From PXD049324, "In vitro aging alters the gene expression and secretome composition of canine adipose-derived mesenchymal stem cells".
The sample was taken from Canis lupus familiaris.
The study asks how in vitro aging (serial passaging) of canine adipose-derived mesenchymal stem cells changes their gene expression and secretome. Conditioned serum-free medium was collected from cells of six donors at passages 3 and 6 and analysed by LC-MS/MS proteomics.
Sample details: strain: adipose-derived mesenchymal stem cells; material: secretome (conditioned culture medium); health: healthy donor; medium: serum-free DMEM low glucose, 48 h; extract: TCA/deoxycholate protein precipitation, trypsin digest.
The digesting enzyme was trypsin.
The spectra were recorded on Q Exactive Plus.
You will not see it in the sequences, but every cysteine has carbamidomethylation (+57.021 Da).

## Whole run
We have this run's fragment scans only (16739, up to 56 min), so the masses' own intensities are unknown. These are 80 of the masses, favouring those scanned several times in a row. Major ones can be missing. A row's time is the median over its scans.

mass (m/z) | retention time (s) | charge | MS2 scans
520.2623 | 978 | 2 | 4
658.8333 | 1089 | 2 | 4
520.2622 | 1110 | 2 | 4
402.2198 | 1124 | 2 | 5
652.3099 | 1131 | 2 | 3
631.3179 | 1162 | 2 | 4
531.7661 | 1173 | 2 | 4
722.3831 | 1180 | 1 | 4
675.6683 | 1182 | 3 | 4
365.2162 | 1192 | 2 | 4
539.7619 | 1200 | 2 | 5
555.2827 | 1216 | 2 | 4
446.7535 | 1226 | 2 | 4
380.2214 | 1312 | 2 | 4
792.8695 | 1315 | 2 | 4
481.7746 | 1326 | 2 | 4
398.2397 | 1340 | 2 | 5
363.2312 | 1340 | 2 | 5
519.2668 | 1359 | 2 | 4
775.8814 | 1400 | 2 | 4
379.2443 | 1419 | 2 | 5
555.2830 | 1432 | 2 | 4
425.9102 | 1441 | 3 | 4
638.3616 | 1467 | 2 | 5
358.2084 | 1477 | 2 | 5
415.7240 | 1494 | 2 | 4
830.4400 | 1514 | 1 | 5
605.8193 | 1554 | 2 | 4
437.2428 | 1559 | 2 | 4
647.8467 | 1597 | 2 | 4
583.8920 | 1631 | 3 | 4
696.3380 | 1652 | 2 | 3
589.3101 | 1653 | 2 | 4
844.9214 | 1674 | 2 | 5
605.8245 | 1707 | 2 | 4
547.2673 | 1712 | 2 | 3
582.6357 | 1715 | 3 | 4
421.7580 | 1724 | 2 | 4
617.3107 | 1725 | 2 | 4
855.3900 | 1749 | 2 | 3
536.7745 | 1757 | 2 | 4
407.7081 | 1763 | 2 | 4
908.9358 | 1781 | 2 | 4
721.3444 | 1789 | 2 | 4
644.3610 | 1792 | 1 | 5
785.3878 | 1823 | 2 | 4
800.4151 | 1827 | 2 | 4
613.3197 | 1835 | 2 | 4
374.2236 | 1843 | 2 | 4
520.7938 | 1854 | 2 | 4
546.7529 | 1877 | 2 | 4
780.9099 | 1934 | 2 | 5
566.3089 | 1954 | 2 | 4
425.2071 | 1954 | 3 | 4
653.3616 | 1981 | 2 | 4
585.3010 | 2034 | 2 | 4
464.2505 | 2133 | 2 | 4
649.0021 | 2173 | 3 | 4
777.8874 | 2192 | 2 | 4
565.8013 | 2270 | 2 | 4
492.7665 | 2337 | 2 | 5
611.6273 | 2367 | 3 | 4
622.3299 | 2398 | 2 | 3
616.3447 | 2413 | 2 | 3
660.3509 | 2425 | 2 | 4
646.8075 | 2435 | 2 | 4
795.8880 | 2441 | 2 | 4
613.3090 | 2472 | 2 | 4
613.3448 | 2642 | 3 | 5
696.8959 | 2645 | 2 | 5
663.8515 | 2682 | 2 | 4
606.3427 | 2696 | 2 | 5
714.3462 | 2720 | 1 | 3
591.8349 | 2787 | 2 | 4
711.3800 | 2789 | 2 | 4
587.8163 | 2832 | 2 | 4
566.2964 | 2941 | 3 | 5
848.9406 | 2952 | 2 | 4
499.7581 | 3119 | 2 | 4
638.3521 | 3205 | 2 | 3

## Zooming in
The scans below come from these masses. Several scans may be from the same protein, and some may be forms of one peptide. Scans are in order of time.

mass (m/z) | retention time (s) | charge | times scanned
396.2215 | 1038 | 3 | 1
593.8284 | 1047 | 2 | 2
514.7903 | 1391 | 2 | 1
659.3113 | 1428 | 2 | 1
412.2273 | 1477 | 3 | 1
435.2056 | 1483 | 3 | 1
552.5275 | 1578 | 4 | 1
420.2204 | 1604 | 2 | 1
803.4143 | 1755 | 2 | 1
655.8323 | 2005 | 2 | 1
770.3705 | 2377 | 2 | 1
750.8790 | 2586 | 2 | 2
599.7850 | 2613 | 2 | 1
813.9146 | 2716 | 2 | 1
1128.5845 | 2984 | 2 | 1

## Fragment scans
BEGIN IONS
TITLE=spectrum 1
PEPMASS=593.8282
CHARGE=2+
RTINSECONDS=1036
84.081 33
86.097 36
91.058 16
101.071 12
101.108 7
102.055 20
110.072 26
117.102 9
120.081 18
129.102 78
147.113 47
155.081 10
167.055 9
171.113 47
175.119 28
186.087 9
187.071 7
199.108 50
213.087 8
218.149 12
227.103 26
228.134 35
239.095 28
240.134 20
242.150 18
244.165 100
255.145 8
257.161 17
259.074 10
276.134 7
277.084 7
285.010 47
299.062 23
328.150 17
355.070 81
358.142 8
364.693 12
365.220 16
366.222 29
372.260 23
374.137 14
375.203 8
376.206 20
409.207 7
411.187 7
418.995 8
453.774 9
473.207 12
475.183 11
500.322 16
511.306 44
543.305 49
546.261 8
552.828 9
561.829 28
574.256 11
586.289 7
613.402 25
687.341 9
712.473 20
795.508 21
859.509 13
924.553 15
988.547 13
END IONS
Peptide matches:
1. TPEM(ox)VIQKPK	0.99
Labelled peaks: [(244.17, "y2"), (129.10, "y1-H2O"), (199.11, "b2"), (543.31, "y9^2+"), (147.11, "y1"), (171.11, "a2"), (511.31, "y9-CH4SO^2+"), (86.10, "imm L/I"), (84.08, "imm K-NH3"), (561.83, "prec-CH4SO^2+"), (613.40, "y5"), (372.26, "y3"), (795.51, "y7-CH4SO"), (102.06, "imm E"), (712.47, "y6"), (328.15, "b3"), (500.32, "y4"), (924.55, "y8-CH4SO"), (374.14, "PEM(ox) internal"), (859.51, "y7"), (988.55, "y8"), (101.07, "imm Q"), (473.21, "PEM(ox)V internal"), (574.26, "b5"), (475.18, "b4"), (687.34, "b6"), (546.26, "a5"), (586.29, "PEM(ox)VI internal"), (101.11, "imm K"), (411.19, "b4-CH4SO")]

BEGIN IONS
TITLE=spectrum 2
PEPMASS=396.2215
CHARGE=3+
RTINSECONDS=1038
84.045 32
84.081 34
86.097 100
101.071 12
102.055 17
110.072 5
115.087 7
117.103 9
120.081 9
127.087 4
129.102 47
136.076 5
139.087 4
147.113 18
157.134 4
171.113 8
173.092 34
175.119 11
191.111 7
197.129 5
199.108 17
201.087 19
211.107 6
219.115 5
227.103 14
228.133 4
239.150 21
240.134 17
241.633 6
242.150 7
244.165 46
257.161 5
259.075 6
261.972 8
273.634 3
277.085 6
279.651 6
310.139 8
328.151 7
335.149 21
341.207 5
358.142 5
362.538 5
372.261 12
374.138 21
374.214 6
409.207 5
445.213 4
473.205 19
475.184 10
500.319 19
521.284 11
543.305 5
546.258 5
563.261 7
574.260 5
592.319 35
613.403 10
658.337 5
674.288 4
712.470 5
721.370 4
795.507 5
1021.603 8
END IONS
Same neutral mass as scan 1, at another charge and at about the same time. Recurring here: scan 1's b5, y1, y2, y3, y4, y5, y6 and y9^2+.
Peptide matches:
1. TPEM(ox)VIQKPK	0.99
Labelled peaks: [(86.10, "imm L/I"), (129.10, "y1-H2O"), (244.17, "y2"), (84.08, "imm K-NH3"), (84.05, "imm E-H2O"), (374.14, "PEM(ox) internal"), (473.21, "PEM(ox)V internal"), (500.32, "y4"), (147.11, "y1"), (199.11, "b2"), (102.06, "imm E"), (372.26, "y3"), (101.07, "imm Q"), (475.18, "b4"), (613.40, "y5"), (171.11, "a2"), (310.14, "b3-H2O"), (1021.60, "y9-CH4SO"), (242.15, "y4-NH3^2+"), (328.15, "b3"), (574.26, "b5"), (546.26, "a5"), (362.54, "y9^3+"), (543.31, "y9^2+"), (795.51, "y7-CH4SO"), (712.47, "y6")]

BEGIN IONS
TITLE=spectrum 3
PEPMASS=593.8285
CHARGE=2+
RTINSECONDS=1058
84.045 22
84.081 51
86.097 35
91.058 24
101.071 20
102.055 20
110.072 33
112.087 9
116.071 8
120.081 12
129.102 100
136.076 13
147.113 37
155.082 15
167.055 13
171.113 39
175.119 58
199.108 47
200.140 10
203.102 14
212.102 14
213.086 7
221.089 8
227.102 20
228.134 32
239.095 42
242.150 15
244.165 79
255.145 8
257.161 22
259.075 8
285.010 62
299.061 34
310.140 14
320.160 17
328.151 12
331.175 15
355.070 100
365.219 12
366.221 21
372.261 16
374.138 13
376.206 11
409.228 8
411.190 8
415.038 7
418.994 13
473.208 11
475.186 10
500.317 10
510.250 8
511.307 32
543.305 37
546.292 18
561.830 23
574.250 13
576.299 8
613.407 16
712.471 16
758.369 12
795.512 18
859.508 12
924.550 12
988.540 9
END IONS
Same neutral mass as scan 2, at another charge and at about the same time. Recurring here: scan 2's b5, y1, y2, y3, y4, y5, y6 and y9^2+.
Peptide matches:
1. TPEM(ox)VIQKPK	0.99
Labelled peaks: [(129.10, "y1-H2O"), (244.17, "y2"), (84.08, "imm K-NH3"), (199.11, "b2"), (171.11, "a2"), (147.11, "y1"), (543.31, "y9^2+"), (86.10, "imm L/I"), (511.31, "y9-CH4SO^2+"), (561.83, "prec-CH4SO^2+"), (84.05, "imm E-H2O"), (101.07, "imm Q"), (102.06, "imm E"), (795.51, "y7-CH4SO"), (372.26, "y3"), (712.47, "y6"), (613.41, "y5"), (310.14, "b3-H2O"), (574.25, "b5"), (374.14, "PEM(ox) internal"), (924.55, "y8-CH4SO"), (859.51, "y7"), (328.15, "b3"), (473.21, "PEM(ox)V internal"), (500.32, "y4"), (475.19, "b4"), (411.19, "b4-CH4SO")]

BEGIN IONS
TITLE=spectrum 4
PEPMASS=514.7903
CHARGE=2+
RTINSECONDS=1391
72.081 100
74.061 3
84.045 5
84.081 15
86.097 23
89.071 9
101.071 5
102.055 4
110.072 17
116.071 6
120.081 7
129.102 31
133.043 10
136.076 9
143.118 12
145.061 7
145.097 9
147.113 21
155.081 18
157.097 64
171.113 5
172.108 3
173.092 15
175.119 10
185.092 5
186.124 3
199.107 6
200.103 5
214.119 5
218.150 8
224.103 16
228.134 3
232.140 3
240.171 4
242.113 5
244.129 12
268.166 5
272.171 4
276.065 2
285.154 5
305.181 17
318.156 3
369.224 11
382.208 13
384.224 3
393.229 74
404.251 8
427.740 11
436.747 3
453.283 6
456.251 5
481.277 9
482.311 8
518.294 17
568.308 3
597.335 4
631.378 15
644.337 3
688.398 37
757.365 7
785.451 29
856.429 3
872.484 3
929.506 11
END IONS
Peptide matches:
1. VGSPGINVSAK	0.99
Labelled peaks: [(72.08, "imm V"), (393.23, "y8^2+"), (157.10, "b2"), (688.40, "y7"), (129.10, "a2"), (785.45, "y8"), (86.10, "imm L/I"), (147.11, "y1"), (155.08, "PG internal"), (518.29, "y5"), (305.18, "y3"), (224.10, "GSP-H2O internal"), (84.08, "imm K-NH3"), (631.38, "y6"), (382.21, "PGIN internal"), (244.13, "b3"), (143.12, "GI-CO internal"), (929.51, "y10"), (427.74, "y9-H2O^2+"), (481.28, "PGINV internal"), (404.25, "y4"), (218.15, "y2"), (145.06, "GS internal"), (185.09, "SP internal"), (268.17, "PGI internal"), (242.11, "GSP internal"), (214.12, "NV internal"), (171.11, "GI internal"), (456.25, "y10-H2O^2+"), (285.15, "GIN internal"), (384.22, "y8-H2O^2+"), (436.75, "y9^2+"), (872.48, "y9"), (228.13, "IN internal"), (568.31, "PGINVS internal"), (186.12, "NV-CO internal")]
Probable second peptide in the scan: TAVCDIPPR/2 at m/z 514.76, with b2 173.09, y1 175.12, y2 272.17, y3 369.22, y4 482.31, y5 597.34, y6 757.37, y7 856.43

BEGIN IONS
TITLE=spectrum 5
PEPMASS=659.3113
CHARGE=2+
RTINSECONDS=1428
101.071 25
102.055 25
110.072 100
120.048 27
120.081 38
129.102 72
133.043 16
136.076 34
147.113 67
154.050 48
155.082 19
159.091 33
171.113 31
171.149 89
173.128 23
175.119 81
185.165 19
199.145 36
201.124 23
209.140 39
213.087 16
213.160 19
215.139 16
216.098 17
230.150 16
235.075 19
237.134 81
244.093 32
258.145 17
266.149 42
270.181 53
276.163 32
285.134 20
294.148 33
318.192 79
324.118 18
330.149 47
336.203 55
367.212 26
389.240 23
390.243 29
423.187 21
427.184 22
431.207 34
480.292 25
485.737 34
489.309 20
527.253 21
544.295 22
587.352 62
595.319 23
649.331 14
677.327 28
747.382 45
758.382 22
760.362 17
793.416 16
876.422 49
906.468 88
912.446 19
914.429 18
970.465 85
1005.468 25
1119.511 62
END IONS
Peptide matches:
1. ISM(ox)PDVDLHM(ox)K	0.99
Labelled peaks: [(110.07, "imm H"), (906.47, "y8-CH4SO"), (970.47, "y8"), (129.10, "y1-H2O"), (147.11, "y1"), (330.15, "b3-H2O"), (485.74, "y8^2+"), (431.21, "y3"), (294.15, "y2"), (677.33, "PDVDLH internal"), (480.29, "y4-CH4SO"), (201.12, "b2"), (173.13, "a2"), (595.32, "y5-CH4SO"), (544.30, "y4"), (758.38, "y6"), (427.18, "PDVD internal"), (230.15, "y2-CH4SO")]
Probable second peptide in the scan: VVNEECPTITR/2 at m/z 659.33, with y1 175.12, b2 199.15, y5 587.35, y6 747.38, y7 876.42, y8 1005.47, y9 1119.51

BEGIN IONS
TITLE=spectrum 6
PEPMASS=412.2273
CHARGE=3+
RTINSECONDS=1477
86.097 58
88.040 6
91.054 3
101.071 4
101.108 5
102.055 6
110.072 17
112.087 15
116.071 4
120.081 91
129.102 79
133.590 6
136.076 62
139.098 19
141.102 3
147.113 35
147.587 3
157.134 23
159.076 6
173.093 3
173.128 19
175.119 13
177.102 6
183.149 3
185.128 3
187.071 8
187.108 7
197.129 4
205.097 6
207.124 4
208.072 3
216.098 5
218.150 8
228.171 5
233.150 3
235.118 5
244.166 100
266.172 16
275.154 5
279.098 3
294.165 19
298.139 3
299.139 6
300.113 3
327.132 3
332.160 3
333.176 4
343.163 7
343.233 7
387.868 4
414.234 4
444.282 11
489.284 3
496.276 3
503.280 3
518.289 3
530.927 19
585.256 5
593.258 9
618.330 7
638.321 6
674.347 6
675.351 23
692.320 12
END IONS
Peptide matches:
1. VKGEYDVTVPK	0.95
Labelled peaks: [(244.17, "y2"), (129.10, "y1-H2O"), (136.08, "imm Y"), (147.11, "y1"), (692.32, "b6"), (444.28, "y4"), (343.23, "y3"), (102.06, "imm E"), (88.04, "imm D"), (228.17, "b2"), (101.11, "imm K"), (414.23, "b4")]

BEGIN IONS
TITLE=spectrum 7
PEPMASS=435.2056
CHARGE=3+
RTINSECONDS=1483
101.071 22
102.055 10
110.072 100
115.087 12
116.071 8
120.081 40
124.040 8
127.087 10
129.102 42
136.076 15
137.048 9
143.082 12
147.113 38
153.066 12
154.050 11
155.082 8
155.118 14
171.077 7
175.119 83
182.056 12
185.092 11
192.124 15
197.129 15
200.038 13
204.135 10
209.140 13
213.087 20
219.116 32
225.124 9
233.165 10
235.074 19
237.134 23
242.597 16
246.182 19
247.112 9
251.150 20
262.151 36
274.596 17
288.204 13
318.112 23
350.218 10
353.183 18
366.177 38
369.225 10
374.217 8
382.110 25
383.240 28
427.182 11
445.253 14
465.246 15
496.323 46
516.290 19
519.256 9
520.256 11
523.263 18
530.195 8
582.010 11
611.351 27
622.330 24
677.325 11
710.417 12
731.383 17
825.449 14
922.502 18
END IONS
Peptide matches:
1. M(ox)SM(ox)PDVDLHVK	0.99
Labelled peaks: [(110.07, "imm H"), (496.32, "y4"), (129.10, "y1-H2O"), (147.11, "y1"), (366.18, "DLH internal"), (383.24, "y3"), (611.35, "y5"), (382.11, "b3"), (318.11, "b3-CH4SO"), (246.18, "y2"), (235.07, "b2"), (922.50, "y8"), (465.25, "VDLH internal"), (192.12, "y3^2+"), (825.45, "y7"), (710.42, "y6"), (677.33, "PDVDLH internal"), (427.18, "PDVD internal"), (350.22, "LHV internal"), (530.20, "b5-CH4SO"), (171.08, "b2-CH4SO")]

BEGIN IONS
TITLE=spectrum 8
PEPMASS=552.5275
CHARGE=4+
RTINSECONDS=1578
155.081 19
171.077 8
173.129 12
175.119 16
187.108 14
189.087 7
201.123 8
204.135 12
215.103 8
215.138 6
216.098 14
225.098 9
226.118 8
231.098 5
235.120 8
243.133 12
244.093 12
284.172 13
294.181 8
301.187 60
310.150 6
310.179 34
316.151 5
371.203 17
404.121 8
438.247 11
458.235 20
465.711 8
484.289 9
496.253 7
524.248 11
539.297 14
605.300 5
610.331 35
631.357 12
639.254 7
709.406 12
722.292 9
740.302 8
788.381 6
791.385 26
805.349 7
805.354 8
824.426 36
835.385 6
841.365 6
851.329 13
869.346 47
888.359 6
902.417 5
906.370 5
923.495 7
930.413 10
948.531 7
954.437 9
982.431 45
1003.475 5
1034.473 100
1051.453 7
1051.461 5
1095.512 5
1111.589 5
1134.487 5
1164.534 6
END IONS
Peptide matches:
1. IPQHEM(ox)TEISTVDVATHPGK isolated at M+1	0.95
Labelled peaks: [(301.19, "y3"), (982.43, "b8"), (824.43, "y8"), (610.33, "y6"), (187.11, "y2-NH3"), (539.30, "y5"), (204.14, "y2"), (709.41, "y7"), (438.25, "y4"), (954.44, "a8"), (740.30, "PQHEM(ox)T internal"), (923.50, "y9"), (639.25, "PQHEM(ox) internal"), (310.15, "ATH internal"), (1164.53, "b10-H2O"), (835.39, "b7-H2O"), (316.15, "TVD internal"), (605.30, "b5"), (1095.51, "b9")]

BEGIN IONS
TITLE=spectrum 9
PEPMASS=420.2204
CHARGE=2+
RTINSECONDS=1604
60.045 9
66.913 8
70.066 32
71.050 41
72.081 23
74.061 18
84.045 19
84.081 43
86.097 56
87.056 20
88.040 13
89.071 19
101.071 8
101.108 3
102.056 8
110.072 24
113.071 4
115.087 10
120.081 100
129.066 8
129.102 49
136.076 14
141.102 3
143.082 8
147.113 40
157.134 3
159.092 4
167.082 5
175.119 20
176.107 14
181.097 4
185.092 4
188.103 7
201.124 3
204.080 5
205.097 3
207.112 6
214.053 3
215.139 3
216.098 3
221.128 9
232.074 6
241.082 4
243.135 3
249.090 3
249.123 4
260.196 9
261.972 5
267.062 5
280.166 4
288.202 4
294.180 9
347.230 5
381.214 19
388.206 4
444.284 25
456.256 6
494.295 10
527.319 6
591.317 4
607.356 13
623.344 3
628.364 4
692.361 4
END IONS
Peptide matches:
1. FTM(ox)PSLK	0.99
Labelled peaks: [(120.08, "imm F"), (86.10, "imm L/I"), (129.10, "y1-H2O"), (84.08, "imm K-NH3"), (147.11, "y1"), (70.07, "imm P"), (444.28, "y4"), (74.06, "imm T"), (60.05, "imm S"), (221.13, "a2"), (260.20, "y2"), (527.32, "y5-CH4SO"), (347.23, "y3"), (591.32, "y5"), (628.36, "y6-CH4SO"), (249.12, "b2"), (692.36, "y6"), (101.11, "imm K")]

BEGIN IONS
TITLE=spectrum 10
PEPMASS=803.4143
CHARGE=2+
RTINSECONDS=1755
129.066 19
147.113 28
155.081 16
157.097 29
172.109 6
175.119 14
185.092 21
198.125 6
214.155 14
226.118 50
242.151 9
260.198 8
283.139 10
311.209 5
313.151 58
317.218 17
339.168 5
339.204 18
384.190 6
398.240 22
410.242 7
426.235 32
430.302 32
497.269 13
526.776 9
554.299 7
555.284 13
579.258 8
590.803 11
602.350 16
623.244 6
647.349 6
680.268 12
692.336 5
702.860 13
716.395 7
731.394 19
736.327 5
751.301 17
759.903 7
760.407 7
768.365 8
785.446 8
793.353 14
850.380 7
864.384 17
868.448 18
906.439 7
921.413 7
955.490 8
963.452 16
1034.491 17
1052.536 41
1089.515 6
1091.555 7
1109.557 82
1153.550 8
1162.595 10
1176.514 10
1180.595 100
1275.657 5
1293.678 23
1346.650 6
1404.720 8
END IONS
Peptide matches:
1. SPQIAGPSHEGDLGLK	0.99
Labelled peaks: [(1180.60, "y12"), (1109.56, "y11"), (313.15, "b3"), (226.12, "PQ internal"), (1052.54, "y10"), (426.24, "b4"), (430.30, "y4"), (157.10, "a2"), (147.11, "y1"), (1293.68, "y13"), (398.24, "a4"), (185.09, "b2"), (129.07, "AG internal"), (731.39, "y7"), (339.20, "PQI internal"), (868.45, "y8"), (317.22, "y3"), (602.35, "y6"), (155.08, "GP internal"), (214.16, "QI-CO internal"), (497.27, "b5"), (555.28, "y11^2+"), (702.86, "y14-NH3^2+"), (590.80, "y12^2+"), (1162.60, "y12-H2O"), (1176.51, "b12"), (242.15, "QI internal"), (526.78, "y10^2+"), (260.20, "y2"), (1404.72, "y14-NH3"), (955.49, "y9"), (760.41, "y15^2+ isotope"), (1091.56, "y11-H2O"), (759.90, "y15^2+"), (410.24, "PQIA internal"), (554.30, "b6"), (623.24, "PSHEGD internal"), (1346.65, "b14"), (198.13, "PQ-CO internal"), (647.35, "y13^2+"), (1275.66, "y13-H2O")]

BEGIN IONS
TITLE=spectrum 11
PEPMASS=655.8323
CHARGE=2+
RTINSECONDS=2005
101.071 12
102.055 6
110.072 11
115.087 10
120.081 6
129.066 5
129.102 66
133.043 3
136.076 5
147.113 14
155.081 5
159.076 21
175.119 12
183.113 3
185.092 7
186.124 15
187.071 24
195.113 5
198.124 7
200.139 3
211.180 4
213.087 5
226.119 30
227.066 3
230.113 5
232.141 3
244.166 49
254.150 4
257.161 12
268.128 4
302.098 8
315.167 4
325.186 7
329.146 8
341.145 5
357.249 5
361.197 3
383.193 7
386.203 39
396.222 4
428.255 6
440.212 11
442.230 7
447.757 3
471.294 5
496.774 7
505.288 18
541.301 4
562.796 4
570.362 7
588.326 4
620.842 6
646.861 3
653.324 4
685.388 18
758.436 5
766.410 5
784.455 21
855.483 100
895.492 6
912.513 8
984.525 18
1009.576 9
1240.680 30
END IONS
Peptide matches:
1. GEDPQVDVNLPK	0.99
Labelled peaks: [(129.10, "y1-H2O"), (244.17, "y2"), (187.07, "b2"), (784.46, "y7"), (159.08, "a2"), (505.29, "y9^2+"), (685.39, "y6"), (147.11, "y1"), (101.07, "imm Q"), (440.21, "DPQV internal"), (1009.58, "y9"), (329.15, "DVN internal"), (302.10, "b3"), (912.51, "y8"), (325.19, "PQV internal"), (570.36, "y5"), (496.77, "y9-NH3^2+"), (442.23, "QVDV internal"), (895.49, "y8-NH3"), (102.06, "imm E"), (357.25, "y3"), (471.29, "y4"), (341.15, "DPQ internal"), (562.80, "y10^2+"), (653.32, "PQVDVN internal"), (447.76, "y8-H2O^2+")]

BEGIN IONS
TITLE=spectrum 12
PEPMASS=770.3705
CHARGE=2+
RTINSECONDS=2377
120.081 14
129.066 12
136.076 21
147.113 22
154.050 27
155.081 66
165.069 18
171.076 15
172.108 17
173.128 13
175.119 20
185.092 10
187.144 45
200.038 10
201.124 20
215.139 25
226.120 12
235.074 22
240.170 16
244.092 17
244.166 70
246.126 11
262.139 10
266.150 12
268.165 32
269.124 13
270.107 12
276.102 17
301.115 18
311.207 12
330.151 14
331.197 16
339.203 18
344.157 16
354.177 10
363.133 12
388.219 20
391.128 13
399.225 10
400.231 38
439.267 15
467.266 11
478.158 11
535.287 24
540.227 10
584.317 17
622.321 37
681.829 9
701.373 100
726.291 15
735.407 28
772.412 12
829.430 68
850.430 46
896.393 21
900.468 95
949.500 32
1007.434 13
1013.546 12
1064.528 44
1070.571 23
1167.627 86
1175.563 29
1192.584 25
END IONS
Peptide matches:
1. ISM(ox)QDVDLSFGSPK	0.99
Labelled peaks: [(244.17, "y2"), (850.43, "y8"), (1064.53, "y10"), (622.32, "y6"), (949.50, "y9"), (1175.56, "y11-NH3"), (735.41, "y7"), (1192.58, "y11"), (535.29, "y5"), (147.11, "y1"), (388.22, "y4"), (201.12, "b2"), (331.20, "y3"), (120.08, "imm F"), (330.15, "b3-H2O"), (173.13, "a2"), (391.13, "M(ox)QD internal"), (363.13, "SM(ox)Q internal"), (478.16, "SM(ox)QD internal")]

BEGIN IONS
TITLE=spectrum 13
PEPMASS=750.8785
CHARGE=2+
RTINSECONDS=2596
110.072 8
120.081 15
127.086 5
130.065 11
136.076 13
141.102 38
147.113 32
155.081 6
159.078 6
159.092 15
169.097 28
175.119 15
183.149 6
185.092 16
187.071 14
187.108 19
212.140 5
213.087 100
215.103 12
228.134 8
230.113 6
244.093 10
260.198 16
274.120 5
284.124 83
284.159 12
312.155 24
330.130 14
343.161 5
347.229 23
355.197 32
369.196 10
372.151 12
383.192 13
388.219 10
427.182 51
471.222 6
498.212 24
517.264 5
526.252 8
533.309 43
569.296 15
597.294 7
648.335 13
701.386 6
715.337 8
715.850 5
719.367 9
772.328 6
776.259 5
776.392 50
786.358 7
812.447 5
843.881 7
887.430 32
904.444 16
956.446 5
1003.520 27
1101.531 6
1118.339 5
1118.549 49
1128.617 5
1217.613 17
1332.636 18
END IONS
Peptide matches:
1. APDVDVQGADWSLK	0.90
Labelled peaks: [(213.09, "PD internal"), (284.12, "b3"), (427.18, "PDVD internal"), (776.39, "y7"), (1118.55, "y10"), (533.31, "y4"), (141.10, "a2"), (147.11, "y1"), (887.43, "y8-NH3"), (355.20, "a4"), (169.10, "b2"), (1003.52, "y9"), (498.21, "b5"), (312.16, "PDV internal"), (347.23, "y3"), (187.11, "DV-CO internal"), (1332.64, "y12"), (1217.61, "y11"), (904.44, "y8"), (185.09, "PD-CO internal"), (260.20, "y2"), (159.09, "imm W"), (569.30, "a6"), (330.13, "DVD internal"), (187.07, "AD internal"), (383.19, "b4"), (648.34, "y5"), (372.15, "QGAD internal"), (215.10, "DV internal"), (244.09, "GAD internal"), (719.37, "y6"), (526.25, "PDVDV internal"), (228.13, "VQ internal"), (597.29, "b6"), (159.08, "AD-CO internal"), (1101.53, "y10-NH3"), (343.16, "DVQ internal"), (274.12, "WS internal")]

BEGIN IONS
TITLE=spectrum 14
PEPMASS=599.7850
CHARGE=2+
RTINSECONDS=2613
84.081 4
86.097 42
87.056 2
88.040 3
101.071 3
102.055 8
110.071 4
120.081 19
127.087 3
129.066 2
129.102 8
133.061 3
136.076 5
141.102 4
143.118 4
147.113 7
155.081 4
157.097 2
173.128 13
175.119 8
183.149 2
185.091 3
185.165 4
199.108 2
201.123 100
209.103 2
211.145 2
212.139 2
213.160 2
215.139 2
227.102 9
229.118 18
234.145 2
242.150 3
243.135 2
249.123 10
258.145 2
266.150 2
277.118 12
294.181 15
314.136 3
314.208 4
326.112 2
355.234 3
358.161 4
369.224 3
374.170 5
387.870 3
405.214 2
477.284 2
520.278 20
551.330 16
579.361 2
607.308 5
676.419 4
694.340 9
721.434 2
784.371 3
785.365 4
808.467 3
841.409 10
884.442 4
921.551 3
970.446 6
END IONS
Peptide matches:
1. DIEFSSPEFK	0.99
Labelled peaks: [(201.12, "a2"), (86.10, "imm L/I"), (520.28, "y4"), (120.08, "imm F"), (229.12, "b2"), (294.18, "y2"), (277.12, "EF internal"), (249.12, "EF-CO internal"), (841.41, "y7"), (227.10, "PE internal"), (694.34, "y6"), (102.06, "imm E"), (129.10, "y1-H2O"), (147.11, "y1"), (970.45, "y8"), (374.17, "PEF internal"), (607.31, "y5"), (358.16, "b3"), (84.08, "imm K-NH3"), (185.09, "SP internal"), (314.14, "SPE internal"), (88.04, "a1"), (199.11, "PE-CO internal"), (215.14, "IE-CO internal"), (405.21, "y3-H2O"), (157.10, "SP-CO internal"), (243.14, "IE internal")]

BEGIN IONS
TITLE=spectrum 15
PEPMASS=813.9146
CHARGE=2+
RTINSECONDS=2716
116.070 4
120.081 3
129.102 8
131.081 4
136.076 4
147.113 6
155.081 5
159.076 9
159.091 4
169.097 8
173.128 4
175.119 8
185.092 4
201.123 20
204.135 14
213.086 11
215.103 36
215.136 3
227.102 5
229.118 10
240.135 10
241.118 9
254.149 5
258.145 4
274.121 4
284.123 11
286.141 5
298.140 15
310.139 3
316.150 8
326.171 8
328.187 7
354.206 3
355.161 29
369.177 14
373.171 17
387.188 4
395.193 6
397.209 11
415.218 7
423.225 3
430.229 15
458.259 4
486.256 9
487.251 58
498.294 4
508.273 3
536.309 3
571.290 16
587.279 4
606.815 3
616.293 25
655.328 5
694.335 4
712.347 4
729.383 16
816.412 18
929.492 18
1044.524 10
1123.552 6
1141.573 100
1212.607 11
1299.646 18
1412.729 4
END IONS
Peptide matches:
1. VDISAPDLSLEGPEGK	0.99
Labelled peaks: [(1141.57, "y11"), (487.25, "y5"), (215.10, "b2"), (616.29, "y6"), (201.12, "IS internal"), (816.41, "y8"), (929.49, "y9"), (1299.65, "y13"), (571.29, "y11^2+"), (729.38, "y7"), (430.23, "y4"), (204.14, "y2"), (397.21, "b4-H2O"), (213.09, "PD internal"), (1212.61, "y12"), (284.12, "APD internal"), (229.12, "DI internal"), (1044.52, "y10"), (159.08, "SA internal"), (486.26, "b5"), (326.17, "PDL internal"), (316.15, "y3-NH3"), (129.10, "y1-H2O"), (169.10, "AP internal"), (328.19, "b3"), (415.22, "b4"), (1123.55, "y11-H2O"), (147.11, "y1"), (227.10, "PE internal"), (155.08, "GP internal"), (655.33, "PDLSLE internal"), (458.26, "a5"), (185.09, "PD-CO internal"), (173.13, "IS-CO internal"), (712.35, "y7-NH3"), (131.08, "SA-CO internal"), (387.19, "DISA internal"), (1412.73, "y14"), (606.82, "y12^2+")]

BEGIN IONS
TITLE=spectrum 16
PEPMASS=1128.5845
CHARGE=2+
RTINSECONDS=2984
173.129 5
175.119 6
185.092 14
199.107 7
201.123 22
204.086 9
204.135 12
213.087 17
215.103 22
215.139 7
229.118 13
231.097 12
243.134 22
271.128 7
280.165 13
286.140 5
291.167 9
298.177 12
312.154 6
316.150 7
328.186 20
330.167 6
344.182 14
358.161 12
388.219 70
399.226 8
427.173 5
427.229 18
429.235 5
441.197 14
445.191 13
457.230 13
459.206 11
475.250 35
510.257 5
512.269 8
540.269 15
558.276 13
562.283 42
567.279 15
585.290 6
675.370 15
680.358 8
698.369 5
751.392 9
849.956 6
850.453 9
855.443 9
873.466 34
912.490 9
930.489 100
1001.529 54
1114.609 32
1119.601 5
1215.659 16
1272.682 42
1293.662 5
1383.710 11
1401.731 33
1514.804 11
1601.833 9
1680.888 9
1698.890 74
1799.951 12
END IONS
Peptide matches:
1. VDIETPSLEGTLAGPTLSSPSGK	0.99
Labelled peaks: [(930.49, "y10"), (1698.89, "y18"), (388.22, "y4"), (1001.53, "y11"), (562.28, "y6"), (1272.68, "y14"), (475.25, "y5"), (873.47, "y9"), (1401.73, "y15"), (1114.61, "y12"), (243.13, "IE internal"), (215.10, "b2"), (201.12, "SL internal"), (328.19, "b3"), (213.09, "ET-H2O internal"), (1215.66, "y13"), (675.37, "y7"), (540.27, "b5-H2O"), (185.09, "PS internal"), (344.18, "IET internal"), (280.17, "PSL-H2O internal"), (457.23, "b4"), (229.12, "DI internal"), (558.28, "b5"), (358.16, "DIE internal"), (231.10, "ET internal"), (204.14, "y2"), (298.18, "PSL internal"), (1799.95, "y19"), (459.21, "DIET internal"), (1383.71, "b14"), (1514.80, "y16"), (1601.83, "y17"), (912.49, "y10-H2O"), (1680.89, "y18-H2O"), (291.17, "y3"), (855.44, "b8"), (850.45, "y18^2+ isotope"), (399.23, "TPSL internal"), (215.14, "TL internal"), (199.11, "TP internal"), (312.15, "SLE-H2O internal"), (585.29, "PSLEGT internal"), (849.96, "y18^2+"), (330.17, "SLE internal"), (429.24, "a4"), (173.13, "SL-CO internal"), (286.14, "TPS internal")]

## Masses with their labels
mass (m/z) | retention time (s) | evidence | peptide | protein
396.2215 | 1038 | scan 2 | TPEM(ox)VIQKPK | AHNAK
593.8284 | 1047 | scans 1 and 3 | TPEM(ox)VIQKPK | AHNAK
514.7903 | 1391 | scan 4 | VGSPGINVSAK | AHNAK
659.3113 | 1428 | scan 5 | ISM(ox)PDVDLHM(ox)K | AHNAK
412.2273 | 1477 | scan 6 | VKGEYDVTVPK | AHNAK
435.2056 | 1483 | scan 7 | M(ox)SM(ox)PDVDLHVK | AHNAK
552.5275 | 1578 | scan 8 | IPQHEM(ox)TEISTVDVATHPGK isolated at M+1 | AHNAK
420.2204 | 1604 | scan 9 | FTM(ox)PSLK | AHNAK
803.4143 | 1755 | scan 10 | SPQIAGPSHEGDLGLK | AHNAK
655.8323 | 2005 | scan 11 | GEDPQVDVNLPK | AHNAK
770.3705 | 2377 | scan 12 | ISM(ox)QDVDLSFGSPK | AHNAK
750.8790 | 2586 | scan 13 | APDVDVQGADWSLK | AHNAK
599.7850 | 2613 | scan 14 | DIEFSSPEFK | AHNAK
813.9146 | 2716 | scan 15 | VDISAPDLSLEGPEGK | AHNAK
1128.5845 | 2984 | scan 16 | VDIETPSLEGTLAGPTLSSPSGK | AHNAK

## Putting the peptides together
- Scans 1, 2, 3, 4, 5, 6, 7, 8, 9, 10, 11, 12, 13, 14, 15 and 16: 14 peptides of AHNAK nucleoprotein (AHNAK, A0A8C0MJ24). These scans cover residues 173-182, 185-204, 255-265, 378-393, 496-519, 547-569, 696-706, 710-720, 945-955, 1005-1023, 1033-1048 and 1104-1117 of its 6134 residues.